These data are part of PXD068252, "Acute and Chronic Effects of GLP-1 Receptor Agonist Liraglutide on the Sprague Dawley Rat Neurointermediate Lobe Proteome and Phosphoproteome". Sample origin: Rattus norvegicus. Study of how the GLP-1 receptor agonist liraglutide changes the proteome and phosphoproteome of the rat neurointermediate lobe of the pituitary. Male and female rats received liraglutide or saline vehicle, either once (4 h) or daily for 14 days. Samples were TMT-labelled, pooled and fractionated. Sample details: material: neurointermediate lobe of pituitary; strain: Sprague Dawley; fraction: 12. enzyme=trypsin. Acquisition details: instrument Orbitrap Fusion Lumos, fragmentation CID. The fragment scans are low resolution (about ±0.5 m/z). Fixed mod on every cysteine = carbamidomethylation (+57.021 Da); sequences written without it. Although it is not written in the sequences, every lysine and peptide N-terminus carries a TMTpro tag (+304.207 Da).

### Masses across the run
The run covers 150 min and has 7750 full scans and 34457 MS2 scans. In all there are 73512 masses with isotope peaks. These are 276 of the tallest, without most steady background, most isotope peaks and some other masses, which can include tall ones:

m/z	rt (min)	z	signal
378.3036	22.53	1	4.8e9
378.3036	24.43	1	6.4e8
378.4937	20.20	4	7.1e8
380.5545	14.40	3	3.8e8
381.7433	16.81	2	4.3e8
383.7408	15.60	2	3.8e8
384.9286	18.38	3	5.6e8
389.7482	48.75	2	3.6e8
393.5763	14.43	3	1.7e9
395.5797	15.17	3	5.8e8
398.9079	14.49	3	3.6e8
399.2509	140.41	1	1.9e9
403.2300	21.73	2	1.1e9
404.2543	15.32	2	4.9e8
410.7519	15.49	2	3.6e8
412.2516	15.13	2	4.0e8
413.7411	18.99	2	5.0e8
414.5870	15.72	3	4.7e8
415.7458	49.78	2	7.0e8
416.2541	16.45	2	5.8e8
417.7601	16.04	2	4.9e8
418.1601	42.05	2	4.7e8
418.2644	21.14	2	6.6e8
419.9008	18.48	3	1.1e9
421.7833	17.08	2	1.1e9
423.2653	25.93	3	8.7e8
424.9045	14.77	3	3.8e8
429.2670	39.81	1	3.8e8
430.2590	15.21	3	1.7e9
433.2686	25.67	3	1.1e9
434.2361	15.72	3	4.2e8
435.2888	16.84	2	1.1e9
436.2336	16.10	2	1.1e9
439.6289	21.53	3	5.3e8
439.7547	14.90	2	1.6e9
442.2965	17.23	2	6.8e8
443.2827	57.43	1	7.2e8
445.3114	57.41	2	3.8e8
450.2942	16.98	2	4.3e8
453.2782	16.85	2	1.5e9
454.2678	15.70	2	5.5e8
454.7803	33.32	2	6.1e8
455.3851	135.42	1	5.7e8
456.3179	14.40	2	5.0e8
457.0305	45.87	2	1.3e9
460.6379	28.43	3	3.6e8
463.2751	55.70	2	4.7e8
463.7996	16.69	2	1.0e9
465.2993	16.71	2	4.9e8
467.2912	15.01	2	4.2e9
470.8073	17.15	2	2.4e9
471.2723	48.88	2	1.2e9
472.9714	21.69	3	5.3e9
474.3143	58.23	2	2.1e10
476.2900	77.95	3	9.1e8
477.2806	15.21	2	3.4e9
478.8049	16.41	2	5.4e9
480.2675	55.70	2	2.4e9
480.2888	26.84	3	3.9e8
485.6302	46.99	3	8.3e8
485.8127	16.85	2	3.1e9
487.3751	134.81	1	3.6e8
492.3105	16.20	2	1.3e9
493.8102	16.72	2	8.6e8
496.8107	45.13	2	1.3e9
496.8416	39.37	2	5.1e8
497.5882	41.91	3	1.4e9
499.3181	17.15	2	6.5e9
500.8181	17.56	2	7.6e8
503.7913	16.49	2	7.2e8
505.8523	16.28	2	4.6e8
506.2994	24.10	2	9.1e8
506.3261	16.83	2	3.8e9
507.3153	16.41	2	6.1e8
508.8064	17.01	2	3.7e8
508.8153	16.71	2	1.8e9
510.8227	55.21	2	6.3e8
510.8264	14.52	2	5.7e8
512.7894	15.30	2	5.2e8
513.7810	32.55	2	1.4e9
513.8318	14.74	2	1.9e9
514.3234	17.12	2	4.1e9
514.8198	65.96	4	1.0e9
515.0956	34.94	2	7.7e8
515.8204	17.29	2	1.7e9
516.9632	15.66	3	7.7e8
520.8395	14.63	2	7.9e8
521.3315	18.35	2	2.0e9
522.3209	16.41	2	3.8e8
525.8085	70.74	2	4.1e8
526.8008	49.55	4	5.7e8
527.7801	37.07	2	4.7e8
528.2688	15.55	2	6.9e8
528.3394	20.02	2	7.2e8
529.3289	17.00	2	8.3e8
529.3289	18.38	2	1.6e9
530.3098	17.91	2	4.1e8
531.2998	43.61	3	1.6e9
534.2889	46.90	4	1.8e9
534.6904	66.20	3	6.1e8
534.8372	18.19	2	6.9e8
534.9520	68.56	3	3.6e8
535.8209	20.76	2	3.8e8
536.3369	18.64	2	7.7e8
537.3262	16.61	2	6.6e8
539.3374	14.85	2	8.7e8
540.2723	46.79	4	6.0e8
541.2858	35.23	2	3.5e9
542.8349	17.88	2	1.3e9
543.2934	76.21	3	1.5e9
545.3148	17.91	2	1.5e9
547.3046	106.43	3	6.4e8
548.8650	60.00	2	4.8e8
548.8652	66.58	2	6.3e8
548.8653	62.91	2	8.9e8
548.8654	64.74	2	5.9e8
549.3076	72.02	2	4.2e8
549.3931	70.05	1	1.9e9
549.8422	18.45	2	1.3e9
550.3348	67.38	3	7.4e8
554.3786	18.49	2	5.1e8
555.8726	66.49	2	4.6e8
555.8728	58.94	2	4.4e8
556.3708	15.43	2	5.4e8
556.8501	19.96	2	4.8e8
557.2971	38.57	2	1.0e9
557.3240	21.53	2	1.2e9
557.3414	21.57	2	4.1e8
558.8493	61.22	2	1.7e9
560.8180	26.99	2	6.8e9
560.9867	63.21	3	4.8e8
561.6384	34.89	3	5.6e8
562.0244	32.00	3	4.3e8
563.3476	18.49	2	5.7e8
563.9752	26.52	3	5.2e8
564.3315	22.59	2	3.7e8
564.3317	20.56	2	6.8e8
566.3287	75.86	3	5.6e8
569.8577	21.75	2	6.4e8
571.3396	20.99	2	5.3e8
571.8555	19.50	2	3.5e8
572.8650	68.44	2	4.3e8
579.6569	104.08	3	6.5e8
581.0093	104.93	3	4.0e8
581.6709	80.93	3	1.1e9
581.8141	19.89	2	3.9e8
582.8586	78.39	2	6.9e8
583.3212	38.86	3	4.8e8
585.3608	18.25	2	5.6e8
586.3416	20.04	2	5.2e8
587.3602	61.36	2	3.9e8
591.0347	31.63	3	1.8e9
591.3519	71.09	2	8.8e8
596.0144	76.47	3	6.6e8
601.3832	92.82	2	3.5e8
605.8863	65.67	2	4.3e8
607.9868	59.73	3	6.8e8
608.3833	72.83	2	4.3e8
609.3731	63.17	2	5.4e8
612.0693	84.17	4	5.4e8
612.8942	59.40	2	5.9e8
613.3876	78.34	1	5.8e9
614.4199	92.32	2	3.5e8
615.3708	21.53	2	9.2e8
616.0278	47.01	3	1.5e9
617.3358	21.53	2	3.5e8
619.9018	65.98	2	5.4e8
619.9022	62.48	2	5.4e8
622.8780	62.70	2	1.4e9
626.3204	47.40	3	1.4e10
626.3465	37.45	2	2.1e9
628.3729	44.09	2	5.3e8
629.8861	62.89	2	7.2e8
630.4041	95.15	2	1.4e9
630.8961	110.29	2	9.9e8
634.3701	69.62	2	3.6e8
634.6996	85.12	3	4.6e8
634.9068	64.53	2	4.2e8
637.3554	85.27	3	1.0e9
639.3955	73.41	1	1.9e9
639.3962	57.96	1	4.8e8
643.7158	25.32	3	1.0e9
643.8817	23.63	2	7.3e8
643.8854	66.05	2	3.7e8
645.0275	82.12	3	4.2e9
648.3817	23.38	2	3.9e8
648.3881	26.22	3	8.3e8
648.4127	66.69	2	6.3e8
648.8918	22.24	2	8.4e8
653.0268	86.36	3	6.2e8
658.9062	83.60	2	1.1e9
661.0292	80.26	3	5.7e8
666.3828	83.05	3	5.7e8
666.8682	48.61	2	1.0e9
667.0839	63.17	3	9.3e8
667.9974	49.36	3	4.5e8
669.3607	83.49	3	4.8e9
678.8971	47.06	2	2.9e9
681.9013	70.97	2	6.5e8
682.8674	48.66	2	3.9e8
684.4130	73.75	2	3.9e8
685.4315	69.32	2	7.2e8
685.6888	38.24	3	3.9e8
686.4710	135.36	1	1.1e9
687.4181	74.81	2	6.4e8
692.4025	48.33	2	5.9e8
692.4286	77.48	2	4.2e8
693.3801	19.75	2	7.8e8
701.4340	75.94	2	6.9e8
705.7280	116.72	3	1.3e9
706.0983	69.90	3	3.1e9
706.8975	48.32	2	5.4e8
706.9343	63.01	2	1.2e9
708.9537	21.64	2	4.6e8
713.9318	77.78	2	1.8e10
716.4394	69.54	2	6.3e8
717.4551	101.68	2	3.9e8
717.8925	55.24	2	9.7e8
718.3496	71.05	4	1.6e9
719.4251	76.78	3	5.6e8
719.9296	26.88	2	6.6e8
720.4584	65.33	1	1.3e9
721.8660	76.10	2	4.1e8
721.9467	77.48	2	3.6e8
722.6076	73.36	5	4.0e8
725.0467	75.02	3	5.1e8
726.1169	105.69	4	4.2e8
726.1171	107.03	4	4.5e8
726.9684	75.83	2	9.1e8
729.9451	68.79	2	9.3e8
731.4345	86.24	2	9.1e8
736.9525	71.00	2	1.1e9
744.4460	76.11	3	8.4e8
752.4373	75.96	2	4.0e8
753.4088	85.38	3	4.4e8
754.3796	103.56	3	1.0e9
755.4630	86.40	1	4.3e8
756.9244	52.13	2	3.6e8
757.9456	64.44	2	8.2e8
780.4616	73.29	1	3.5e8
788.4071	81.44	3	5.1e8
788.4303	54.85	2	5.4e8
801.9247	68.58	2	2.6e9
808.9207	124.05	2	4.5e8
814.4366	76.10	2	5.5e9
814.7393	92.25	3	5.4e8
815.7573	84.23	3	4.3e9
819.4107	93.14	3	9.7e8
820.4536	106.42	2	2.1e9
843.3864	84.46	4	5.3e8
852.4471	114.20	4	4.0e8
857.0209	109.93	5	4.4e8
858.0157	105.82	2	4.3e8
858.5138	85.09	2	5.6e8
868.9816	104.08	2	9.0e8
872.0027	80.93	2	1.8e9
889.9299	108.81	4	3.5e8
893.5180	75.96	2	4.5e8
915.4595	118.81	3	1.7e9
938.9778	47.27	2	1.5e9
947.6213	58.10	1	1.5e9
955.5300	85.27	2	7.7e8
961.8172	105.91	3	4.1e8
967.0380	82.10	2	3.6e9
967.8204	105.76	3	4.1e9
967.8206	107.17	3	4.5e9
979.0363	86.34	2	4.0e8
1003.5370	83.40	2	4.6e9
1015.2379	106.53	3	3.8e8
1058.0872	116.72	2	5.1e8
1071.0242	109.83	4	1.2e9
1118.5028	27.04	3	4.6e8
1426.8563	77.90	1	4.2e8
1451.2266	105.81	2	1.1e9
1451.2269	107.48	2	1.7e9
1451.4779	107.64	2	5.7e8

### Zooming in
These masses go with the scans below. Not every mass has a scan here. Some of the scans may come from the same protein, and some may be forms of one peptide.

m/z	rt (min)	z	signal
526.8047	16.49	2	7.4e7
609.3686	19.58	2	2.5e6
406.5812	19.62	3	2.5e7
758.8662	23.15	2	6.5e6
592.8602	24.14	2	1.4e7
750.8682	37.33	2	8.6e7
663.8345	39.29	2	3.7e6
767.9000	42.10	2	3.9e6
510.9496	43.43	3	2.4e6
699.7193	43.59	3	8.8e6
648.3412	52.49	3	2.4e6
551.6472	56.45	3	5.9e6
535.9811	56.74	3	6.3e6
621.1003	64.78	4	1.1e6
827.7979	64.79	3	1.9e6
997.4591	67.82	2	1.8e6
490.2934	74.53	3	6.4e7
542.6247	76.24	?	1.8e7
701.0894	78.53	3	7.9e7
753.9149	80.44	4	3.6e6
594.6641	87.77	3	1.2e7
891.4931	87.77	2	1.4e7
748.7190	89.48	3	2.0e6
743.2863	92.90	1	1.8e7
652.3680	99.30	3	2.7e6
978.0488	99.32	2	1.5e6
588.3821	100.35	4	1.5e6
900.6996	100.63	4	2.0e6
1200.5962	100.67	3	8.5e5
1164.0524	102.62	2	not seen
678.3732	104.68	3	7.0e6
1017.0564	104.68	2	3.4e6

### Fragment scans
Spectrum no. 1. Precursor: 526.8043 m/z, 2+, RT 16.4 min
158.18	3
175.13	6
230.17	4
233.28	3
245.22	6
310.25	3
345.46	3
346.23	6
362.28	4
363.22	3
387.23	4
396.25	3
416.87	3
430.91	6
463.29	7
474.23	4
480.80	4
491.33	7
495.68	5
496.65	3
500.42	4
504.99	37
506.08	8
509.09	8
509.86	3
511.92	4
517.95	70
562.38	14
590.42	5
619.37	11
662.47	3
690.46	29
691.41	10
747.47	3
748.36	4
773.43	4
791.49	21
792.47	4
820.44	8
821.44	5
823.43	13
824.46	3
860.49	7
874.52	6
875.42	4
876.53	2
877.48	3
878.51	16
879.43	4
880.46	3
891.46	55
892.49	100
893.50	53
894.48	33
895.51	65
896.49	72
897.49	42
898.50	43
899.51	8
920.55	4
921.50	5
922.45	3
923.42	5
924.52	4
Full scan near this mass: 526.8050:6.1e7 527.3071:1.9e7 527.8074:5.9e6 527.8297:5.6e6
Call: GTVGATSR
ID confidence: 99%
Alternatives: none
From: Microtubule-associated protein 1S (Map1s, P0C5W1)
Ions assigned: precursor-H2O++ (517.95) | b5 (690.46) | b6 (791.49) | b7 (878.51) | b3 (562.38) | b4 (619.37) | y7 (691.41) | b2 (463.29) | y5 (491.33) | b7-H2O (860.49) | y1 (175.13) | y2-NH3 (245.22) | y6 (590.42) | b1 (362.28) | b6-H2O (773.43) | y5-NH3 (474.23) | b7 13C (879.43) | b6 13C (792.47) | y3 (363.22) | a5 (662.47) | y1-NH3 (158.18)

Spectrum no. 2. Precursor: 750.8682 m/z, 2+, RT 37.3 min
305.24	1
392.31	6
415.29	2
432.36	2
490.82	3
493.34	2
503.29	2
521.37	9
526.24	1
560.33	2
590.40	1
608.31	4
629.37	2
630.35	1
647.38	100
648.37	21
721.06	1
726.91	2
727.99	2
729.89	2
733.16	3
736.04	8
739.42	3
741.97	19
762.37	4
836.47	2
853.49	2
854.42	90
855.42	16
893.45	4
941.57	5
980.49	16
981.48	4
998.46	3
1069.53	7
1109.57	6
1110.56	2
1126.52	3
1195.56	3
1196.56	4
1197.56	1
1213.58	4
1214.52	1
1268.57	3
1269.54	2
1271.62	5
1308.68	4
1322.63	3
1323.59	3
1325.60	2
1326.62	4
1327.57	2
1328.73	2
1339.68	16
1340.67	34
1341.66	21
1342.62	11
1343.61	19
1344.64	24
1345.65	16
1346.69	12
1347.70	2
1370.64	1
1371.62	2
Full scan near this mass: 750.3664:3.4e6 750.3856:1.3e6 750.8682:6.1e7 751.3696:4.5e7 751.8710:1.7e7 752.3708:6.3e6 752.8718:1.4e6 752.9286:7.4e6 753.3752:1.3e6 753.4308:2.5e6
Call: SESMDSGAGSIR
ID confidence: 99%
Alternatives: none
From: ATPase inhibitor, mitochondrial (Atp5if1, Q03344)
Ions assigned: y7 (647.38) | b5 (854.42) | y7 13C (648.37) | precursor-H2O++ (741.97) | y10 (980.49) | b5 13C (855.42) | b2 (521.37) | b8 (1069.53) | b1 (392.31) | y11 (1109.57) | b6 (941.57) | b11 (1326.62) | b11-H2O (1308.68) | b3 (608.31) | b10 (1213.58) | b10-NH3 (1196.56) | y8 (762.37) | y9 (893.45) | b7 (998.46) | y10++ (490.82) | b10-H2O (1195.56) | b9 (1126.52) | b4 (739.42) | y7-H2O (629.37) | y11 13C (1110.56) | b11 13C (1327.57) | a2 (493.34) | b10 13C (1214.52) | b10-NH3 13C (1197.56) | b3-H2O (590.40)

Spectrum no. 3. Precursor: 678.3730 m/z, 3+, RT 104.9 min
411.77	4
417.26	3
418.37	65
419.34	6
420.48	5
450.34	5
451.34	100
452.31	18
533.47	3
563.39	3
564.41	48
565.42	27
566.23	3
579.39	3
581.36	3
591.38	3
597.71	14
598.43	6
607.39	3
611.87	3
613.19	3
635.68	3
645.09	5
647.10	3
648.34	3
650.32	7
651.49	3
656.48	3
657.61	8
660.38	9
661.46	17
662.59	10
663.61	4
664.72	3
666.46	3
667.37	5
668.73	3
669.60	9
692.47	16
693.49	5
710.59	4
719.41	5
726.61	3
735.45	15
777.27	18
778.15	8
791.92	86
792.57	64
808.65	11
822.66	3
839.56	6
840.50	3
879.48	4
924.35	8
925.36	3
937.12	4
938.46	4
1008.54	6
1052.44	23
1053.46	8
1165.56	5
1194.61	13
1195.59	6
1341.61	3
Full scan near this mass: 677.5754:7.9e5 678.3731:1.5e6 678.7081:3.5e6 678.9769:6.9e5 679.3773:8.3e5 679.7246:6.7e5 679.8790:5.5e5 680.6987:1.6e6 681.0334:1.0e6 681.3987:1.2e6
Call: IPGFCEGEFQIK
ID confidence: 99%
Alternatives: none
From: Serine incorporator 3 (Serinc3, Q5U2V2)
Ions assigned: y1 (451.34) | b11++ (791.92) | b1 (418.37) | y2 (564.41) | y1 13C (452.31) | y3 (692.47) | b10++ (735.45) | b8++ (597.71) | b8 (1194.61) | y11++ (808.65) | b1 13C (419.34) | b8 13C (1195.59) | b6 (1008.54) | y4 (839.56) | b4 (719.41) | y3 13C (693.49) | b5 (879.48) | b9 (1341.61) | y4 13C (840.50) | b7++ (533.47)

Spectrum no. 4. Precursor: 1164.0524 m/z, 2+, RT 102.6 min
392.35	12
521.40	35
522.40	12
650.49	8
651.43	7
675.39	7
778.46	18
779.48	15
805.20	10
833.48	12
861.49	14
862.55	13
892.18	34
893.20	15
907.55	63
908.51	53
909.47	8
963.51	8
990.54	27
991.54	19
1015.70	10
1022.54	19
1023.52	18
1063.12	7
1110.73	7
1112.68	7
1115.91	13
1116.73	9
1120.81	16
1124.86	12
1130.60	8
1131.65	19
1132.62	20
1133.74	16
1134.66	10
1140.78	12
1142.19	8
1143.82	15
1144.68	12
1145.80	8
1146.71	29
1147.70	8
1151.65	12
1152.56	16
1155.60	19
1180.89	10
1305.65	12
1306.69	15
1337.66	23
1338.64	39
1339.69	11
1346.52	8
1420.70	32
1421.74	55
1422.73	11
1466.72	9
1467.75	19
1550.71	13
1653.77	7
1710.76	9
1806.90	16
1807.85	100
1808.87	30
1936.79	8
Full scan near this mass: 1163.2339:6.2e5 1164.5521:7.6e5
Call: SEPGWEWEDEQGFSALR
ID confidence: 99%
Alternatives: none
From: Netrin-4 (Ntn4, F1M4Q9)
Ions assigned: y8 (907.55) | b2 (521.40) | b9 (1420.70) | b6 (990.54) | y11 (1337.66) | y9 (1022.54) | b6 13C (991.54) | y7 (778.46) | y15 (1806.90) | b5 (861.49) | b1 (392.35) | b2 13C (522.40) | y10 (1151.65) | b8 (1305.65) | a5 (833.48) | y12 (1466.72) | y6 (650.49) | b4 (675.39)

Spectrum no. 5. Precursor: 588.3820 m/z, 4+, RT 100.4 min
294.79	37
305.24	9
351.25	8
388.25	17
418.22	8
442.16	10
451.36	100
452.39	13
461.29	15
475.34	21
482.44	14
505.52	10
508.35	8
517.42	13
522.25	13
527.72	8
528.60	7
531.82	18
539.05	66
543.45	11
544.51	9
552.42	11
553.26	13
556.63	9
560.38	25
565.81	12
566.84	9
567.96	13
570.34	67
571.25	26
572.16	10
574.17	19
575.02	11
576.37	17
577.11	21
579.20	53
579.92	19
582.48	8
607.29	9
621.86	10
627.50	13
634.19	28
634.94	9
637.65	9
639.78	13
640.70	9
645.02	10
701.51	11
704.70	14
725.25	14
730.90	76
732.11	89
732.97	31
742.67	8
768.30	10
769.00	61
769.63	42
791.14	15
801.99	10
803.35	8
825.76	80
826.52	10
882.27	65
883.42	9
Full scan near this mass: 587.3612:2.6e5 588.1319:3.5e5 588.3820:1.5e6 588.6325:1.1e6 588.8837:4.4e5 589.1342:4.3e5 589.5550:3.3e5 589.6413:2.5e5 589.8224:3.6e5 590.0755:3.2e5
Call: ILKLPSFELLHK
ID confidence: 99%
Alternatives: none
From: DNA damage-binding protein 1 (Ddb1, Q9ESW0)
Ions assigned: y1 (451.36) | b9++ (825.76) | y2-H2O (570.34) | b4++ (539.05) | b10++ (882.27) | b8++ (769.00) | y2++ (294.79) | y2-H2O 13C (571.25) | b7++ (704.70) | b3++ (482.44) | y1 13C (452.39) | y3 (701.51) | y3++ (351.25) | b1 (418.22)

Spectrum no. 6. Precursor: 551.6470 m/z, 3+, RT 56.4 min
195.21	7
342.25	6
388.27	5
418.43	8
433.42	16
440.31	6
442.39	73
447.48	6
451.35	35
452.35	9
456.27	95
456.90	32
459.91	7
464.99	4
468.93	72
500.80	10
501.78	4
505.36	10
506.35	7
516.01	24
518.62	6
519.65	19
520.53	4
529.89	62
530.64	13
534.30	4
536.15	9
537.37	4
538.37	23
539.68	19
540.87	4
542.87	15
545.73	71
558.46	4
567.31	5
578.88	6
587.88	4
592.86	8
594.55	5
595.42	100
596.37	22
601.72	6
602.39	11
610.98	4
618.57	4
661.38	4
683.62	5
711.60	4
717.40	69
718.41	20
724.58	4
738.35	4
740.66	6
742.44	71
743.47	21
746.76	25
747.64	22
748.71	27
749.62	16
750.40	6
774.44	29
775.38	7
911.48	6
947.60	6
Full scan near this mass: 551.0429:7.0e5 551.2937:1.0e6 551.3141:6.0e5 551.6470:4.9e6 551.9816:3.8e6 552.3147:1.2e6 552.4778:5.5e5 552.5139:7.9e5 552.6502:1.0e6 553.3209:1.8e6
Call: LSPDGHFGSK
ID confidence: 99%
Alternatives: none
From: Nuclear protein localization protein 4 homolog (Nploc4, Q9ES54)
Ions assigned: y3 (595.42) | b6++ (456.27) | y6++ (468.93) | precursor-H2O+++ (545.73) | y4 (742.44) | b4 (717.40) | b7++ (529.89) | y1 (451.35) | b5 (774.44) | y2 (538.37) | y3 13C (596.37) | y4 13C (743.47) | b4 13C (718.41) | y1-H2O (433.42) | b3 (602.39) | b2 (505.36) | y1 13C (452.35) | b1 (418.43) | b9-H2O++ (592.86) | b5 13C (775.38) | b6 (911.48) | y5++ (440.31) | y9++ (618.57) | b8++ (558.46)

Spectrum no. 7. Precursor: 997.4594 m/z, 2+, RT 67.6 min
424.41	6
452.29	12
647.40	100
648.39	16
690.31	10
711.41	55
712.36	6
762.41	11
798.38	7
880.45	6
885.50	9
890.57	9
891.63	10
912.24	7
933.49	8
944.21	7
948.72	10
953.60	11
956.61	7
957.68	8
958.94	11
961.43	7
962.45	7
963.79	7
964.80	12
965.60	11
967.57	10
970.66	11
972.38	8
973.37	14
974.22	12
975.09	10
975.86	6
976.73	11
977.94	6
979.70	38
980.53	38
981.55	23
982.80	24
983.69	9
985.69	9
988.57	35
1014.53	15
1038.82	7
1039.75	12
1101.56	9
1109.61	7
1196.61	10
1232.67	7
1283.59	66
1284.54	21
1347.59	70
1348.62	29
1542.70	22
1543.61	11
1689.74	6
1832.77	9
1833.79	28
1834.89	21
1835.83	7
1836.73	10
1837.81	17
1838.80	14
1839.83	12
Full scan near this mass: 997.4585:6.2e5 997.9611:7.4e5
Compared with scan 2, this peptide measures about 493.18 Da heavier. The peaks in common include that scan's y7, y8, y10 and y11. Shifted by that mass: that scan's b1 to 885.50 (b6 here), b2 to 1014.53 (b7 here), b3 to 1101.56 (b8 here), b4 to 1232.67 (b9 here), b5 to 1347.59 (b10 here).
Call: FGSDSSESMDSGAGSIR
ID confidence: 99%
Alternatives: none
From: ATPase inhibitor, mitochondrial (Atp5if1, Q03344)
Ions assigned: y7 (647.40) | b10 (1347.59) | y13 (1283.59) | b4 (711.41) | y10 (980.53) | precursor-H2O++ (988.57) | b10 13C (1348.62) | y10 13C (981.55) | y16 (1542.70) | y13 13C (1284.54) | y7 13C (648.39) | b7 (1014.53) | b1 (452.29) | y8 (762.41) | y16 13C (1543.61) | y12 (1196.61) | b8 (1101.56) | b6 (885.50) | y11 (1109.61) | b9 (1232.67) | y10-H2O (962.45) | b5 (798.38) | b15-NH3 (1689.74) | b4 13C (712.36) | a1 (424.41)

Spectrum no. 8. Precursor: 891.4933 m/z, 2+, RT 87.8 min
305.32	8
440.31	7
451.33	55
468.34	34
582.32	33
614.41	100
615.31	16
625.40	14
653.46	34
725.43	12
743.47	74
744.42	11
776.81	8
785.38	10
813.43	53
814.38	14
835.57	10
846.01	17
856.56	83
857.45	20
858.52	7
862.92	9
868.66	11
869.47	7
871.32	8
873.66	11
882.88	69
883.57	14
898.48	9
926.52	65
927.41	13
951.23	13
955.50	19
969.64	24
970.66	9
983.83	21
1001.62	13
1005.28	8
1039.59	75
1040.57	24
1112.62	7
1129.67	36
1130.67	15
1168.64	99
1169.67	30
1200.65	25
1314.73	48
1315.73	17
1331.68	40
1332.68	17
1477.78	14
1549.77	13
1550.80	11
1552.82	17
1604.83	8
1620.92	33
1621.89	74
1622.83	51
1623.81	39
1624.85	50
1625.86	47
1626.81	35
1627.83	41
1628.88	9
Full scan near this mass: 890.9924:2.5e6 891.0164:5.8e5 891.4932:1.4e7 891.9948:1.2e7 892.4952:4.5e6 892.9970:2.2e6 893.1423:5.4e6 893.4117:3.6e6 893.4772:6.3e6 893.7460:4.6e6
Call: YNACILEYK
ID confidence: 99%
Alternatives: none
From: DNA damage-binding protein 1 (Ddb1, Q9ESW0)
Ions assigned: y2 (614.41) | b7 (1168.64) | y4 (856.56) | b6 (1039.59) | y3 (743.47) | precursor-H2O++ (882.88) | b5 (926.52) | y1 (451.33) | b4 (813.43) | y8 (1314.73) | b8 (1331.68) | y6 (1129.67) | b3 (653.46) | b1 (468.34) | b2 (582.32) | b7 13C (1169.67) | y7 (1200.65) | y5 (969.64) | b6 13C (1040.57) | y4 13C (857.45) | y8 13C (1315.73) | b8 13C (1332.68) | y2 13C (615.31) | y6 13C (1130.67) | a3 (625.40) | b4 13C (814.38) | b5 13C (927.41) | y3-H2O (725.43) | y3 13C (744.42) | a4 (785.38) | a5 (898.48) | y5 13C (970.66) | y6-NH3 (1112.62) | a1 (440.31)

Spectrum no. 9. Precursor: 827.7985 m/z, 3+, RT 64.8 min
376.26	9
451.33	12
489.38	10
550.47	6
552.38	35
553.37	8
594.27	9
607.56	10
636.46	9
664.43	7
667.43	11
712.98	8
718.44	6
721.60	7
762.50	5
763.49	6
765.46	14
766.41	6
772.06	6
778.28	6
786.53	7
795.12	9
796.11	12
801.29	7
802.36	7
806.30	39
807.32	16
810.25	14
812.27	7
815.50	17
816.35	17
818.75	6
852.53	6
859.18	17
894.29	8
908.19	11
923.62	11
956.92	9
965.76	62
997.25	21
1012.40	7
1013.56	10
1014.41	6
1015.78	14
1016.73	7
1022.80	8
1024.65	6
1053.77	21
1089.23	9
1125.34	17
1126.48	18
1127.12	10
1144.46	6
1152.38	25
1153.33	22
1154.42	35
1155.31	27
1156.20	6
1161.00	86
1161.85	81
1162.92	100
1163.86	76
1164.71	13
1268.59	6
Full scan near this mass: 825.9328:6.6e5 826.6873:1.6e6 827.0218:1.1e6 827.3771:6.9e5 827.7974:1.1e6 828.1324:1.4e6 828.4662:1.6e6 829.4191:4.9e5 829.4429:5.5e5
Call: ALFESSTNNNKDTK
ID confidence: 99%
Alternatives: none
From: Unconventional myosin-VI (Myo6, A0A8I6ACM8)
Ions assigned: b12++ (965.76) | y2 (552.38) | b8 (1154.42) | b8 13C (1155.31) | y12++ (997.25) | y13++ (1053.77) | y10++ (859.18) | y9++ (815.50) | b4 (765.46) | y1 (451.33) | y11++ (923.62) | y3 (667.43) | b11++ (908.19) | y5++ (607.56) | b2 (489.38) | b1 (376.26) | b3 (636.46) | y2 13C (553.37) | y6++ (664.43) | y7++ (721.60) | b9 (1268.59) | y8++ (772.06) | y4++ (550.47) | b4 13C (766.41) | b5 (852.53)

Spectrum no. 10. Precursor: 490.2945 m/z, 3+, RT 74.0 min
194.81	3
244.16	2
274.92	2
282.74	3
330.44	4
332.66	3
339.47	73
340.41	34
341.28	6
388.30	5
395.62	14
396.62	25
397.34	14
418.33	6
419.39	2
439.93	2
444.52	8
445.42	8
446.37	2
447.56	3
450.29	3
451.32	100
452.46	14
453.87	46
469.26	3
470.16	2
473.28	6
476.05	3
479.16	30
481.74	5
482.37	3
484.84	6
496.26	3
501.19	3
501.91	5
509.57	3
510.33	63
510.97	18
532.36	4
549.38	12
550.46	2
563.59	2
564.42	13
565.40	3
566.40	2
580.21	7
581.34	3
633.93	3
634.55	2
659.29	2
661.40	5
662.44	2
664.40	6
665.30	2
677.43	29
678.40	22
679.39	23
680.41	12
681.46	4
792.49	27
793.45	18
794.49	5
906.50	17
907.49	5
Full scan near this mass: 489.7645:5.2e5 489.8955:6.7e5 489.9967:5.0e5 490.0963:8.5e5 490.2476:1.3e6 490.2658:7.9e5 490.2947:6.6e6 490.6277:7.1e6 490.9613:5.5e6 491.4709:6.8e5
Call: GGIM[+15.9949]LPEK
ID confidence: 85%
Alternatives: M[+15.9949]PEINIK - 10%
Different peptides fit this precursor.
Ions assigned for the leading candidate: y1 (451.32) | y3++ (339.47) | y3 (677.43) | b5 (792.49) | b5++ (396.62) | b4 (679.39) | y1 13C (452.46) | y4++ (395.62) | b4 13C (680.41) | b6++ (445.42) | b4-H2O (661.40) | b3 (532.36) | y5++ (469.26) | b4-H2O 13C (662.44)

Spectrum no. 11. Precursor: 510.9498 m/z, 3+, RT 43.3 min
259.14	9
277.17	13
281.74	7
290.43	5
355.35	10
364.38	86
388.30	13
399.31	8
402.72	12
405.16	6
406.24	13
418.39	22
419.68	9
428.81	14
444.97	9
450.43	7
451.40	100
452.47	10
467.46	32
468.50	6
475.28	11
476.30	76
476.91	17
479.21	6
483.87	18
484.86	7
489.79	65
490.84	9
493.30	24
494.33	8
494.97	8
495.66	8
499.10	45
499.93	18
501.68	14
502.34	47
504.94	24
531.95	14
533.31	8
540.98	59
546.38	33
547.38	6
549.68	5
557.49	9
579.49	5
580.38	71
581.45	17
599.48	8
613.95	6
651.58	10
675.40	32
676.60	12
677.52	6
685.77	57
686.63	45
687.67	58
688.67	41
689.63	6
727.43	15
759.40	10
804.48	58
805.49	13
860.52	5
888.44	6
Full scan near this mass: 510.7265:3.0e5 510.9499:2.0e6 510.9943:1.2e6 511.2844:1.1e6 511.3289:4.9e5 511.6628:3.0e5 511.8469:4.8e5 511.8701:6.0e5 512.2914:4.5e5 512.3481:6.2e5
Call: IQEEM[+15.9949]EK
ID confidence: 99%
Alternatives: none
From: Unconventional myosin-VI (Myo6, A0A8I6ACM8)
Ions assigned: y1 (451.40) | y3++ (364.38) | b5++ (476.30) | y2 (580.38) | b6++ (540.98) | b4 (804.48) | b2 (546.38) | b5-H2O++ (467.46) | b3 (675.40) | y5++ (493.30) | precursor-H2O+++ (504.94) | b1 (418.39) | y2 13C (581.45) | y3 (727.43) | b6-H2O++ (531.95) | y4++ (428.81) | b4 13C (805.49) | b4++ (402.72) | b3 13C (676.60) | y1 13C (452.47) | y6++ (557.49) | b2 13C (547.38)

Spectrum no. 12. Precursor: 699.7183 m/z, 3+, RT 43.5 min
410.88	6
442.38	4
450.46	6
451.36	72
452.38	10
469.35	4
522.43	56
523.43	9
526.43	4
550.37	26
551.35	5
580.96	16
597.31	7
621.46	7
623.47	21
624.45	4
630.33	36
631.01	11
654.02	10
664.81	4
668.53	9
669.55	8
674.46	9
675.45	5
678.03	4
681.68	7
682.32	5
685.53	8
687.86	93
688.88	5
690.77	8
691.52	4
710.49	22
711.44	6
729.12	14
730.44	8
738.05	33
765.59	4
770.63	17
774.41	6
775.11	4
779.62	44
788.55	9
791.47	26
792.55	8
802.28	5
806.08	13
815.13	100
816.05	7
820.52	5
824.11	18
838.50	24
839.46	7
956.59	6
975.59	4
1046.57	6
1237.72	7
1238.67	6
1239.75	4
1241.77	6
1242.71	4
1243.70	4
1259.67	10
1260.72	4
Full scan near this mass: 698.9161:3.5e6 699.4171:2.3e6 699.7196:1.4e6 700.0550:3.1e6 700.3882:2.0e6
Call: TGSPGSPSAGGVQSTAK
ID confidence: 99%
Alternatives: none
From: Cytoplasmic dynein 1 light intermediate chain 2 (Dync1li2, Q62698)
Ions assigned: b16-H2O++ (815.13) | y1 (451.36) | y2 (522.43) | b15-H2O++ (779.62) | b12++ (630.33) | b14++ (738.05) | b6 (791.47) | b3 (550.37) | y5 (838.50) | y4 (710.49) | y3 (623.47) | b16++ (824.11) | b11++ (580.96) | b14-H2O++ (729.12) | y11++ (654.02) | y1 13C (452.38) | b12 (1259.67) | y2 13C (523.43) | b15++ (788.55) | b6 13C (792.55) | y5 13C (839.46) | b9 (1046.57) | y4 13C (711.44) | b3 13C (551.35) | y5-H2O (820.52) | y6++ (469.35) | b8 (975.59) | y3 13C (624.45) | y8++ (526.43) | b12 13C (1260.72)

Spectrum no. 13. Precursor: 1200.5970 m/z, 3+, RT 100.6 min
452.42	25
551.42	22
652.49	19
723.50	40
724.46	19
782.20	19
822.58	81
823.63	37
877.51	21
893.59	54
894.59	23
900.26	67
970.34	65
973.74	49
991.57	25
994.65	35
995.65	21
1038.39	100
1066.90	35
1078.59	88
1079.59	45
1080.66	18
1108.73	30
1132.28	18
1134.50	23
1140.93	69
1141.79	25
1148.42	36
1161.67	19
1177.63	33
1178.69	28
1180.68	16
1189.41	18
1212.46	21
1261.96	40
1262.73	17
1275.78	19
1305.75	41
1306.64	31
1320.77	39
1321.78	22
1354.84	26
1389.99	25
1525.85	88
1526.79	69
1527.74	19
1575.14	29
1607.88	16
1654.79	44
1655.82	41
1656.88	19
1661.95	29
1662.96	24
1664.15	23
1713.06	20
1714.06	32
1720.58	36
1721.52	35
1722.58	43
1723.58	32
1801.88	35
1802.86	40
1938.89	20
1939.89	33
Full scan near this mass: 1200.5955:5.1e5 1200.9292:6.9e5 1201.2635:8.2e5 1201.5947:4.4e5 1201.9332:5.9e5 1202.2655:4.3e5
Call: FVTAVATGGPDNQVHFEGYQVSNQCMALVR
ID confidence: 99%
Alternatives: none
From: Nuclear protein localization protein 4 homolog (Nploc4, Q9ES54)
Ions assigned: b17++ (1038.39) | y13 (1525.85) | y9 (1078.59) | b5 (822.58) | y13 13C (1526.79) | y19++ (1140.93) | b15++ (900.26) | y16++ (970.34) | b6 (893.59) | b16++ (973.74) | y9 13C (1079.59) | y14 (1654.79) | y14 13C (1655.82) | y11 (1305.75) | b4 (723.50) | y15 13C (1802.86) | b21++ (1261.96) | b11 (1320.77) | b5 13C (823.63) | b19++ (1148.42) | b18++ (1066.90) | y15 (1801.88) | b7 (994.65) | y10 (1177.63) | y11 13C (1306.64) | b9 (1108.73) | y29++ (1575.14) | b14 (1661.95) | y10 13C (1178.69) | y25++ (1389.99) | b1 (452.42) | y8 (991.57) | b14 13C (1662.96) | b6 13C (894.59) | b2 (551.42) | b11 13C (1321.78) | b20++ (1212.46) | b7 13C (995.65) | y7 (877.51) | y16 (1938.89) | b4 13C (724.46) | b3 (652.49) | b13++ (782.20)

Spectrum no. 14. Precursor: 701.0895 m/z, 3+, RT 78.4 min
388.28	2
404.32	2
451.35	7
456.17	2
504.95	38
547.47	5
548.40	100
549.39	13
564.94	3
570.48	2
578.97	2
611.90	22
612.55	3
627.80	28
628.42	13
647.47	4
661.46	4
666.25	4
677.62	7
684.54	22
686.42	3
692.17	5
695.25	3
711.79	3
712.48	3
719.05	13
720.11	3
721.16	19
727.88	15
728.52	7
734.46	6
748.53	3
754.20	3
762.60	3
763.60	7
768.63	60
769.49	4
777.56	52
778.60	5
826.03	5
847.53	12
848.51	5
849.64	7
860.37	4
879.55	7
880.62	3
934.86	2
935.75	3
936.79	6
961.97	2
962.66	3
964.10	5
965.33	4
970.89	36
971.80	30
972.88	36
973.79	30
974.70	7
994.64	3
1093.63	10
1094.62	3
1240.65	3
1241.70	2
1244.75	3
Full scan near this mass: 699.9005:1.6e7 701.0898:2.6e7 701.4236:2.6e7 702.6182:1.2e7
Call: VKGDMDISVPK
ID confidence: 80%
Alternatives: VKGDMDVTVPK - 15%
Different peptides fit this precursor.
From: AHNAK nucleoprotein (Ahnak, A0ABK0LFP9), if the peptide is right
Ions assigned for the leading candidate: y2 (548.40) | b9-H2O++ (768.63) | b9++ (777.56) | b4++ (504.95) | b6++ (627.80) | b7++ (684.54) | b8++ (727.88) | y2 13C (549.39) | b8-H2O++ (719.05) | y5 (847.53) | y7 (1093.63) | y10++ (849.64) | y1 (451.35) | y4 (734.46) | b10++ (826.03) | y7++ (547.47) | y5 13C (848.51) | y3 (647.47) | y7 13C (1094.62) | y6 (962.66) | b1 (404.32) | b5++ (570.48)

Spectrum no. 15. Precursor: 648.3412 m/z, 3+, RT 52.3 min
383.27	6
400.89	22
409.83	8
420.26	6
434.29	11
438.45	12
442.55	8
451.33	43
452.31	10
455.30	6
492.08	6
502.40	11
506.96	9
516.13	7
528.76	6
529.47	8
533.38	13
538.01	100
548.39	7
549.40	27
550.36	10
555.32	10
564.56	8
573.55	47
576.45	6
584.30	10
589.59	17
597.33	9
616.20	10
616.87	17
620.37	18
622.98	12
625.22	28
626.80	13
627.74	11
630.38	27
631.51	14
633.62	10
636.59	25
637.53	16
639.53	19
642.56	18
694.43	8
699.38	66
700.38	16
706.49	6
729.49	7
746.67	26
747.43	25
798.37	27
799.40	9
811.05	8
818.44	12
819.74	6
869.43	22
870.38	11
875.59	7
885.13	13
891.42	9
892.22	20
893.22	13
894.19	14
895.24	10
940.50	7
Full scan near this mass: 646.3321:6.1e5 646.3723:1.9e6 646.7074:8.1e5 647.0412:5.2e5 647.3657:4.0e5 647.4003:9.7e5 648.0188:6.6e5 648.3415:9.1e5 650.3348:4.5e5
Call: MLPTAGQAAVGSGDAHR
ID confidence: 99%
Alternatives: none
From: Isoform 2 of Plakophilin-2 (Pkp2, F1M7L9-2)
Ions assigned: b8++ (538.01) | y7 (699.38) | b9++ (573.55) | y8 (798.37) | b2 (549.40) | y9 (869.43) | y7 13C (700.38) | b16++ (885.13) | b5 (818.44) | b10++ (622.98) | y9 13C (870.38) | y5 (555.32) | b2 13C (550.36) | y8 13C (799.40) | b4-H2O (729.49) | y10 (940.50) | b6 (875.59) | y3 (383.27)

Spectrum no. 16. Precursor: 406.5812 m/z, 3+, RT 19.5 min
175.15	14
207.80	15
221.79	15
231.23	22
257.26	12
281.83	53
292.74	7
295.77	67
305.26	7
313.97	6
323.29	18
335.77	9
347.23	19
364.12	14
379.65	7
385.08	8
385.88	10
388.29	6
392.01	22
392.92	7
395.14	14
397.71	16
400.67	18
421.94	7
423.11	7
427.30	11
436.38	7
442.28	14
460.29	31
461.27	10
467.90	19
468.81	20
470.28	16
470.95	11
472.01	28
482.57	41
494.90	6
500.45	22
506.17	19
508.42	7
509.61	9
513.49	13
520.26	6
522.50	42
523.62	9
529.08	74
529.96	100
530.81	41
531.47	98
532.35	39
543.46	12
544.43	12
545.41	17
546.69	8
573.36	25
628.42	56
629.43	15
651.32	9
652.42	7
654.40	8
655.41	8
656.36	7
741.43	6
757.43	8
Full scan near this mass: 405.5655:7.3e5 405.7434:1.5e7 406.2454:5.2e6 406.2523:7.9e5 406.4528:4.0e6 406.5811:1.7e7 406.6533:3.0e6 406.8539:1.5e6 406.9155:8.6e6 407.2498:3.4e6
Call: REPALATR
ID confidence: 99%
Alternatives: none
From: Microtubule-associated protein 1S (Map1s, P0C5W1)
Ions assigned: y5 (531.47) | b2++ (295.77) | y6 (628.42) | b7++ (522.50) | y5 13C (532.35) | y4 (460.29) | b6++ (472.01) | b2-NH3 (573.36) | y3 (347.23) | precursor-H2O+++ (400.67) | y6 13C (629.43) | y1 (175.15) | y7 (757.43) | b5++ (436.38) | b4-NH3 (741.43)

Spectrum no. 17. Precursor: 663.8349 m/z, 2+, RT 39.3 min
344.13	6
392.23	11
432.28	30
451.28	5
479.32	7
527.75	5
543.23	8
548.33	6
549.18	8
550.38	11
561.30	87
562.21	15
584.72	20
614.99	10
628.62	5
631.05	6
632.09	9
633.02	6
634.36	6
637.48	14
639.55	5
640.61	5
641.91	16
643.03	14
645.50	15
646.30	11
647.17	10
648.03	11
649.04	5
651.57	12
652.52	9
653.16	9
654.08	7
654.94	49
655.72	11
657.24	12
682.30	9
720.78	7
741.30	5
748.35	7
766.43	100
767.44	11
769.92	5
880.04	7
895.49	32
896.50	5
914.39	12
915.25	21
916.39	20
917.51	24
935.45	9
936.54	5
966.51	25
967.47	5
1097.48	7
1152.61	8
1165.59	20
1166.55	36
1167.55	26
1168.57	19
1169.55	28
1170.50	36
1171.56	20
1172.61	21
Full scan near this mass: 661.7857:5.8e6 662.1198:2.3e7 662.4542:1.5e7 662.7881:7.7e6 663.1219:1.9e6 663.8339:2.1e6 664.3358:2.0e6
Call: SSATDEAWR
ID confidence: 99%
Alternatives: none
From: Nucleoporin 160 (Nup160, D3ZBL6)
Ions assigned: b5 (766.43) | y4 (561.30) | precursor-H2O++ (654.94) | b6 (895.49) | y3 (432.28) | b7 (966.51) | y4 13C (562.21) | b3 (550.38) | b5 13C (767.44) | b1 (392.23) | y8 (935.45) | y4-H2O (543.23) | b8 (1152.61) | b5-H2O (748.35) | b2 (479.32) | b4-NH3 (634.36) | y2-NH3 (344.13) | a2 (451.28) | b7 13C (967.47) | b6 13C (896.50) | y8 13C (936.54)

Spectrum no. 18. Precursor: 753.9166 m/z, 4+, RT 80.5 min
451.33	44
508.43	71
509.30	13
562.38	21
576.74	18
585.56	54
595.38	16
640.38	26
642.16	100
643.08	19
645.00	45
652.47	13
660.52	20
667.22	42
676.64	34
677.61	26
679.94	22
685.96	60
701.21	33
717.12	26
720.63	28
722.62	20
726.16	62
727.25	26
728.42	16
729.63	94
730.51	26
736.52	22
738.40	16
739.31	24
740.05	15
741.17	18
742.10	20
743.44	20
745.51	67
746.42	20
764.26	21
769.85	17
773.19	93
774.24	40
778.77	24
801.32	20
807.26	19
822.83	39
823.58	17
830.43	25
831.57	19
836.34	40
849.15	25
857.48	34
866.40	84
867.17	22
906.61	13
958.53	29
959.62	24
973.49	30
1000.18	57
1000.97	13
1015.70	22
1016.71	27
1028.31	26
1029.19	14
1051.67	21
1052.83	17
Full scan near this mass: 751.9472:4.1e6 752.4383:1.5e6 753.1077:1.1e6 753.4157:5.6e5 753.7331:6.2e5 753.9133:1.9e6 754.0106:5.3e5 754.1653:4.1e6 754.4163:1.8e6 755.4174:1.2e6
Call: GGQIGLQGPGLSVSGPQGHLESGSGK
ID confidence: 99%
Alternatives: none
From: AHNAK nucleoprotein (Ahnak, A0ABK0LFP9)
Ions assigned: y13++ (773.19) | y15++ (866.40) | y2 (508.43) | b13-H2O++ (726.16) | y19+++ (685.96) | y1 (451.33) | y14++ or y23+++ (822.83) | b7 (958.53) | b19++ (1016.71) | y19++ (1028.31) | b6 (830.43) | b14++ (778.77) | y5 (739.31) | b8 (1015.70) | b4 (660.52) | b15++ (807.26) | y3 (595.38) | y4 (652.47) | y2 13C (509.30)

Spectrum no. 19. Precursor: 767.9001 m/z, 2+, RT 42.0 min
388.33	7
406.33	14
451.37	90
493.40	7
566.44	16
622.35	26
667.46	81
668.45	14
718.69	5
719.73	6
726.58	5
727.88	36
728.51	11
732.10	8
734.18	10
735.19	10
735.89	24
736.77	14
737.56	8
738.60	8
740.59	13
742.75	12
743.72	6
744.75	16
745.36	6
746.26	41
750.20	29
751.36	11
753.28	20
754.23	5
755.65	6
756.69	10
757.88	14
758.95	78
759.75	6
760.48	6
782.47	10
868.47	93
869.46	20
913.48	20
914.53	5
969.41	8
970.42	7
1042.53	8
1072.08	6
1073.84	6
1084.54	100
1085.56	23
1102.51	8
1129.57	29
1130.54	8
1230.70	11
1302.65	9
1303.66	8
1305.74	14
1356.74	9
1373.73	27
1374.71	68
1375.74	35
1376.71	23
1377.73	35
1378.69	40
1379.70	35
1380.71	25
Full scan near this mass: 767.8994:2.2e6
Call: TSEMDTDK
ID confidence: 99%
Alternatives: none
From: 60S ribosomal export protein NMD3 (Nmd3, F6PUQ7)
Ions assigned: b7 (1084.54) | b5 (868.47) | y1 (451.37) | y3 (667.46) | precursor-H2O++ (758.95) | y7 (1129.57) | b3 (622.35) | b7 13C (1085.56) | y5 (913.48) | b4 (753.28) | b5 13C (869.46) | y2 (566.44) | b1 (406.33) | y3 13C (668.45) | y4 (782.47) | y7 13C (1130.54) | b6 (969.41) | y6 (1042.53) | b2 (493.40) | b4 13C (754.23) | y5 13C (914.53)

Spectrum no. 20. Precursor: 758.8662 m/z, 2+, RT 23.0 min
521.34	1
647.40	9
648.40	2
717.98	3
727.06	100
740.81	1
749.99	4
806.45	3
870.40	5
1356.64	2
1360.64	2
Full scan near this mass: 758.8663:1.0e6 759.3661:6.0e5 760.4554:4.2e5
Compared with scan 2, the neutral mass is about 16.00 Da heavier. Recurring here: that scan's b2 and y7. Moved by the same mass: scan 2's b5 to 870.40.
Call: SESM[+15.9949]DSGAGSIR
ID confidence: 60%
Alternatives: anything else - 40%
From: ATPase inhibitor, mitochondrial (Atp5if1, Q03344), if the peptide is right
Ions assigned: y7 (647.40) | b5 (870.40) | precursor-H2O++ (749.99) | y7 13C (648.40) | b2 (521.34)

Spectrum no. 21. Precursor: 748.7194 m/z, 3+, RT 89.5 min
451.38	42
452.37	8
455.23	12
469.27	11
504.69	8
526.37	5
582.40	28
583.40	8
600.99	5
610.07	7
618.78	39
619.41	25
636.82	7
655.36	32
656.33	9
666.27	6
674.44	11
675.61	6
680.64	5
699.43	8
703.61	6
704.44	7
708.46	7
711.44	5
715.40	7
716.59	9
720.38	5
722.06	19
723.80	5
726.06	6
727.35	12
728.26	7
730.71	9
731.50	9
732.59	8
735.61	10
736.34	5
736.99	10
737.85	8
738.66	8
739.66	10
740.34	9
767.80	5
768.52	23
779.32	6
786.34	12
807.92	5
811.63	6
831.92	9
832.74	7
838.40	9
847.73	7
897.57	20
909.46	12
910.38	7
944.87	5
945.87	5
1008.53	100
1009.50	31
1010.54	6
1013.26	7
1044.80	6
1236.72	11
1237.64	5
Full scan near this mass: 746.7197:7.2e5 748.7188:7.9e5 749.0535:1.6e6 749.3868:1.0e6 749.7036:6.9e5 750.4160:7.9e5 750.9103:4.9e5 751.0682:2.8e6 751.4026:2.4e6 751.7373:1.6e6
Call: GDM[+15.9949]DVAVPEIEGEMK
ID confidence: 99%
Alternatives: none
From: AHNAK nucleoprotein (Ahnak, A0ABK0LFP9)
Ions assigned: b7 (1008.53) | y1 (451.38) | y8++ (618.78) | b7 13C (1009.50) | y2 (582.40) | y4 (768.52) | y5 or b14++ (897.57) | b6++ (455.23) | b6 (909.46) | y8 (1236.72) | b10++ (674.44) | b5 (838.40) | b13++ (831.92) | y1 13C (452.37) | b7++ (504.69) | y2 13C (583.40) | b6 13C (910.38) | y8 13C (1237.64) | y3 (711.44)

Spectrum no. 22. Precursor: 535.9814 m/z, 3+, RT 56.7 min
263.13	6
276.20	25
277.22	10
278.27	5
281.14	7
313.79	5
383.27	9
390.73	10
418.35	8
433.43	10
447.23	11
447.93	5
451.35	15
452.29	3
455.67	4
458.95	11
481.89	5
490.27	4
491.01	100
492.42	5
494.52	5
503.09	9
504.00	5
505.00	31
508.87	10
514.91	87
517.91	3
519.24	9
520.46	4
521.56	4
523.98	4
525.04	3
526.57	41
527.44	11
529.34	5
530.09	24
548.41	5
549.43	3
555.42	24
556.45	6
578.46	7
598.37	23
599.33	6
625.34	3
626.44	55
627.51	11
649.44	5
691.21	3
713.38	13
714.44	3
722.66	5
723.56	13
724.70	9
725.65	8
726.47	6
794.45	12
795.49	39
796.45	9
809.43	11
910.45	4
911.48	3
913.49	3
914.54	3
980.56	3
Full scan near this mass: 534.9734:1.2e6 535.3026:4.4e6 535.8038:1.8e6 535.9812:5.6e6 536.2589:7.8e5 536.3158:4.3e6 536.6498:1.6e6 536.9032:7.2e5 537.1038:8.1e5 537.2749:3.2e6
Call: LHAPGLDM[+15.9949]K
ID confidence: 99%
Alternatives: none
From: AHNAK nucleoprotein (Ahnak, A0ABK0LFP9)
Ions assigned: y6++ (491.01) | b3 (626.44) | y7++ (526.57) | b7++ (505.00) | b2 (555.42) | precursor-H2O+++ (530.09) | y2 (598.37) | y1 (451.35) | b4 (723.56) | y3 (713.38) | y4-NH3 (809.43) | b3 13C (627.51) | b6++ (447.23) | b5++ (390.73) | y5-H2O++ or y1-H2O (433.43) | b1 (418.35) | b8++ (578.46) | y2 13C (599.33) | b2 13C (556.45) | y3 13C (714.44) | y1 13C (452.29) | y6 (980.56)

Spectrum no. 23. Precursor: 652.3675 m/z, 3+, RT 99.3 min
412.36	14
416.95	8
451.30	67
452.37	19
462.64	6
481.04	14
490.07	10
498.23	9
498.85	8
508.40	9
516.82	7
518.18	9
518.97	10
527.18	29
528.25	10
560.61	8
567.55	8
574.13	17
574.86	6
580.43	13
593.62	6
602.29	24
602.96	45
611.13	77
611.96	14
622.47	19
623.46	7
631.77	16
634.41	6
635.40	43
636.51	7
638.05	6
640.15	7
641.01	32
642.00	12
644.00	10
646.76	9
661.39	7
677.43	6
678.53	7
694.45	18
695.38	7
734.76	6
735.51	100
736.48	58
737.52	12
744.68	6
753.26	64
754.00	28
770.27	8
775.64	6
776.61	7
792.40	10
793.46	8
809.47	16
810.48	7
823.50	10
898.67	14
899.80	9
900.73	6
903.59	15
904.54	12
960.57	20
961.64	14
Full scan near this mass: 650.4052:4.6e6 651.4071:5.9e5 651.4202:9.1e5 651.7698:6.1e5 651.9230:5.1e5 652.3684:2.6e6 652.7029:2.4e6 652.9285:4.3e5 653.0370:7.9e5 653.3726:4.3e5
Call: AVFIPAGWDNEK
ID confidence: 99%
Alternatives: none
From: Cytoplasmic dynein 1 light intermediate chain 2 (Dync1li2, Q62698)
Ions assigned: b4 (735.51) | y8++ (611.13) | y1 (451.30) | b11++ (753.26) | b4 13C (736.48) | b7 (960.57) | b3 or b9-H2O++ (622.47) | y3 (694.45) | b8++ (574.13) | y4 (809.47) | b6 (903.59) | b7 13C (961.64) | b7++ (481.04) | y2 (580.43) | y4-NH3 (792.40) | y4 13C (810.48) | y3 13C (695.38) | y3-NH3 (677.43)

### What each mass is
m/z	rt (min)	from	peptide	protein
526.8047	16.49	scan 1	GTVGATSR	Map1s
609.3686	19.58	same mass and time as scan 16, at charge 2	REPALATR	Map1s
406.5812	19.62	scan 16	REPALATR	Map1s
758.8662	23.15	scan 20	SESM[+15.9949]DSGAGSIR (uncertain)	Atp5if1, if the peptide is right
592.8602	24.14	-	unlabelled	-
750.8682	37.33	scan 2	SESMDSGAGSIR	Atp5if1
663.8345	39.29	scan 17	SSATDEAWR	Nup160
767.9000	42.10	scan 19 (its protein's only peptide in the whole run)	TSEMDTDK	Nmd3 (rests on one peptide)
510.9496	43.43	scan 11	IQEEM[+15.9949]EK	Myo6
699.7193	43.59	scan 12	TGSPGSPSAGGVQSTAK	Dync1li2
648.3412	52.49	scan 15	MLPTAGQAAVGSGDAHR	Pkp2
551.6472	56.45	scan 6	LSPDGHFGSK	Nploc4
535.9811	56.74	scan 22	LHAPGLDM[+15.9949]K	Ahnak
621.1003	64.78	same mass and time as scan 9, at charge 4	ALFESSTNNNKDTK	Myo6
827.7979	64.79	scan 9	ALFESSTNNNKDTK	Myo6
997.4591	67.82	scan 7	FGSDSSESMDSGAGSIR	Atp5if1
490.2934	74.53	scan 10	GGIM[+15.9949]LPEK	-
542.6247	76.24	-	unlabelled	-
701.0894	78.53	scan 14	VKGDMDISVPK (uncertain)	Ahnak, if the peptide is right
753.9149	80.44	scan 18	GGQIGLQGPGLSVSGPQGHLESGSGK	Ahnak
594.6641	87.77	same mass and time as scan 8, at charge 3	YNACILEYK	Ddb1
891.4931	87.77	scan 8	YNACILEYK	Ddb1
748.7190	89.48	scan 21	GDM[+15.9949]DVAVPEIEGEMK	Ahnak
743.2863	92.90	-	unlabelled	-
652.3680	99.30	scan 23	AVFIPAGWDNEK	Dync1li2
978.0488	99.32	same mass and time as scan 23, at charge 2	AVFIPAGWDNEK	Dync1li2
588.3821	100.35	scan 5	ILKLPSFELLHK	Ddb1
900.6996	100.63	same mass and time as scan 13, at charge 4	FVTAVATGGPDNQVHFEGYQVSNQCMALVR	Nploc4
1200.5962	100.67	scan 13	FVTAVATGGPDNQVHFEGYQVSNQCMALVR	Nploc4
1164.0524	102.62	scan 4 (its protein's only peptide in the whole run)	SEPGWEWEDEQGFSALR	Ntn4 (rests on one peptide)
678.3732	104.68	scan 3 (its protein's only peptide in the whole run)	IPGFCEGEFQIK	Serinc3 (rests on one peptide)
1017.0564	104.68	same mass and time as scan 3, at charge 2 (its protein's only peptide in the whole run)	IPGFCEGEFQIK	Serinc3 (rests on one peptide)

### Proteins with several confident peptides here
- Scans 1 and 16: 2 peptides of Microtubule-associated protein 1S (Map1s, P0C5W1). These scans cover residues 479-486 and 491-498 of its 972 residues.
- Scans 2 and 7: 2 peptides of ATPase inhibitor, mitochondrial (Atp5if1, Q03344). These scans cover residues 25-41 of its 107 residues. Scan 20 may belong here too.
- Scans 5 and 8: 2 peptides of DNA damage-binding protein 1 (Ddb1, Q9ESW0). These scans cover residues 84-92 and 568-579 of its 1140 residues.
- Scans 6 and 13: 2 peptides of Nuclear protein localization protein 4 homolog (Nploc4, Q9ES54). These scans cover residues 357-396 of its 608 residues.
- Scans 9 and 11: 2 peptides of Unconventional myosin-VI (Myo6, A0A8I6ACM8). These scans cover residues 619-632 and 929-935 of its 1294 residues.
- Scans 12 and 23: 2 peptides of Cytoplasmic dynein 1 light intermediate chain 2 (Dync1li2, Q62698). These scans cover residues 307-318 and 427-443 of its 497 residues.
- Scans 18, 21 and 22: 3 peptides of AHNAK nucleoprotein (Ahnak, A0ABK0LFP9). These scans cover residues 1490-1504, 5126-5134 and 5425-5450 of its 5678 residues. Scan 14 may belong here too.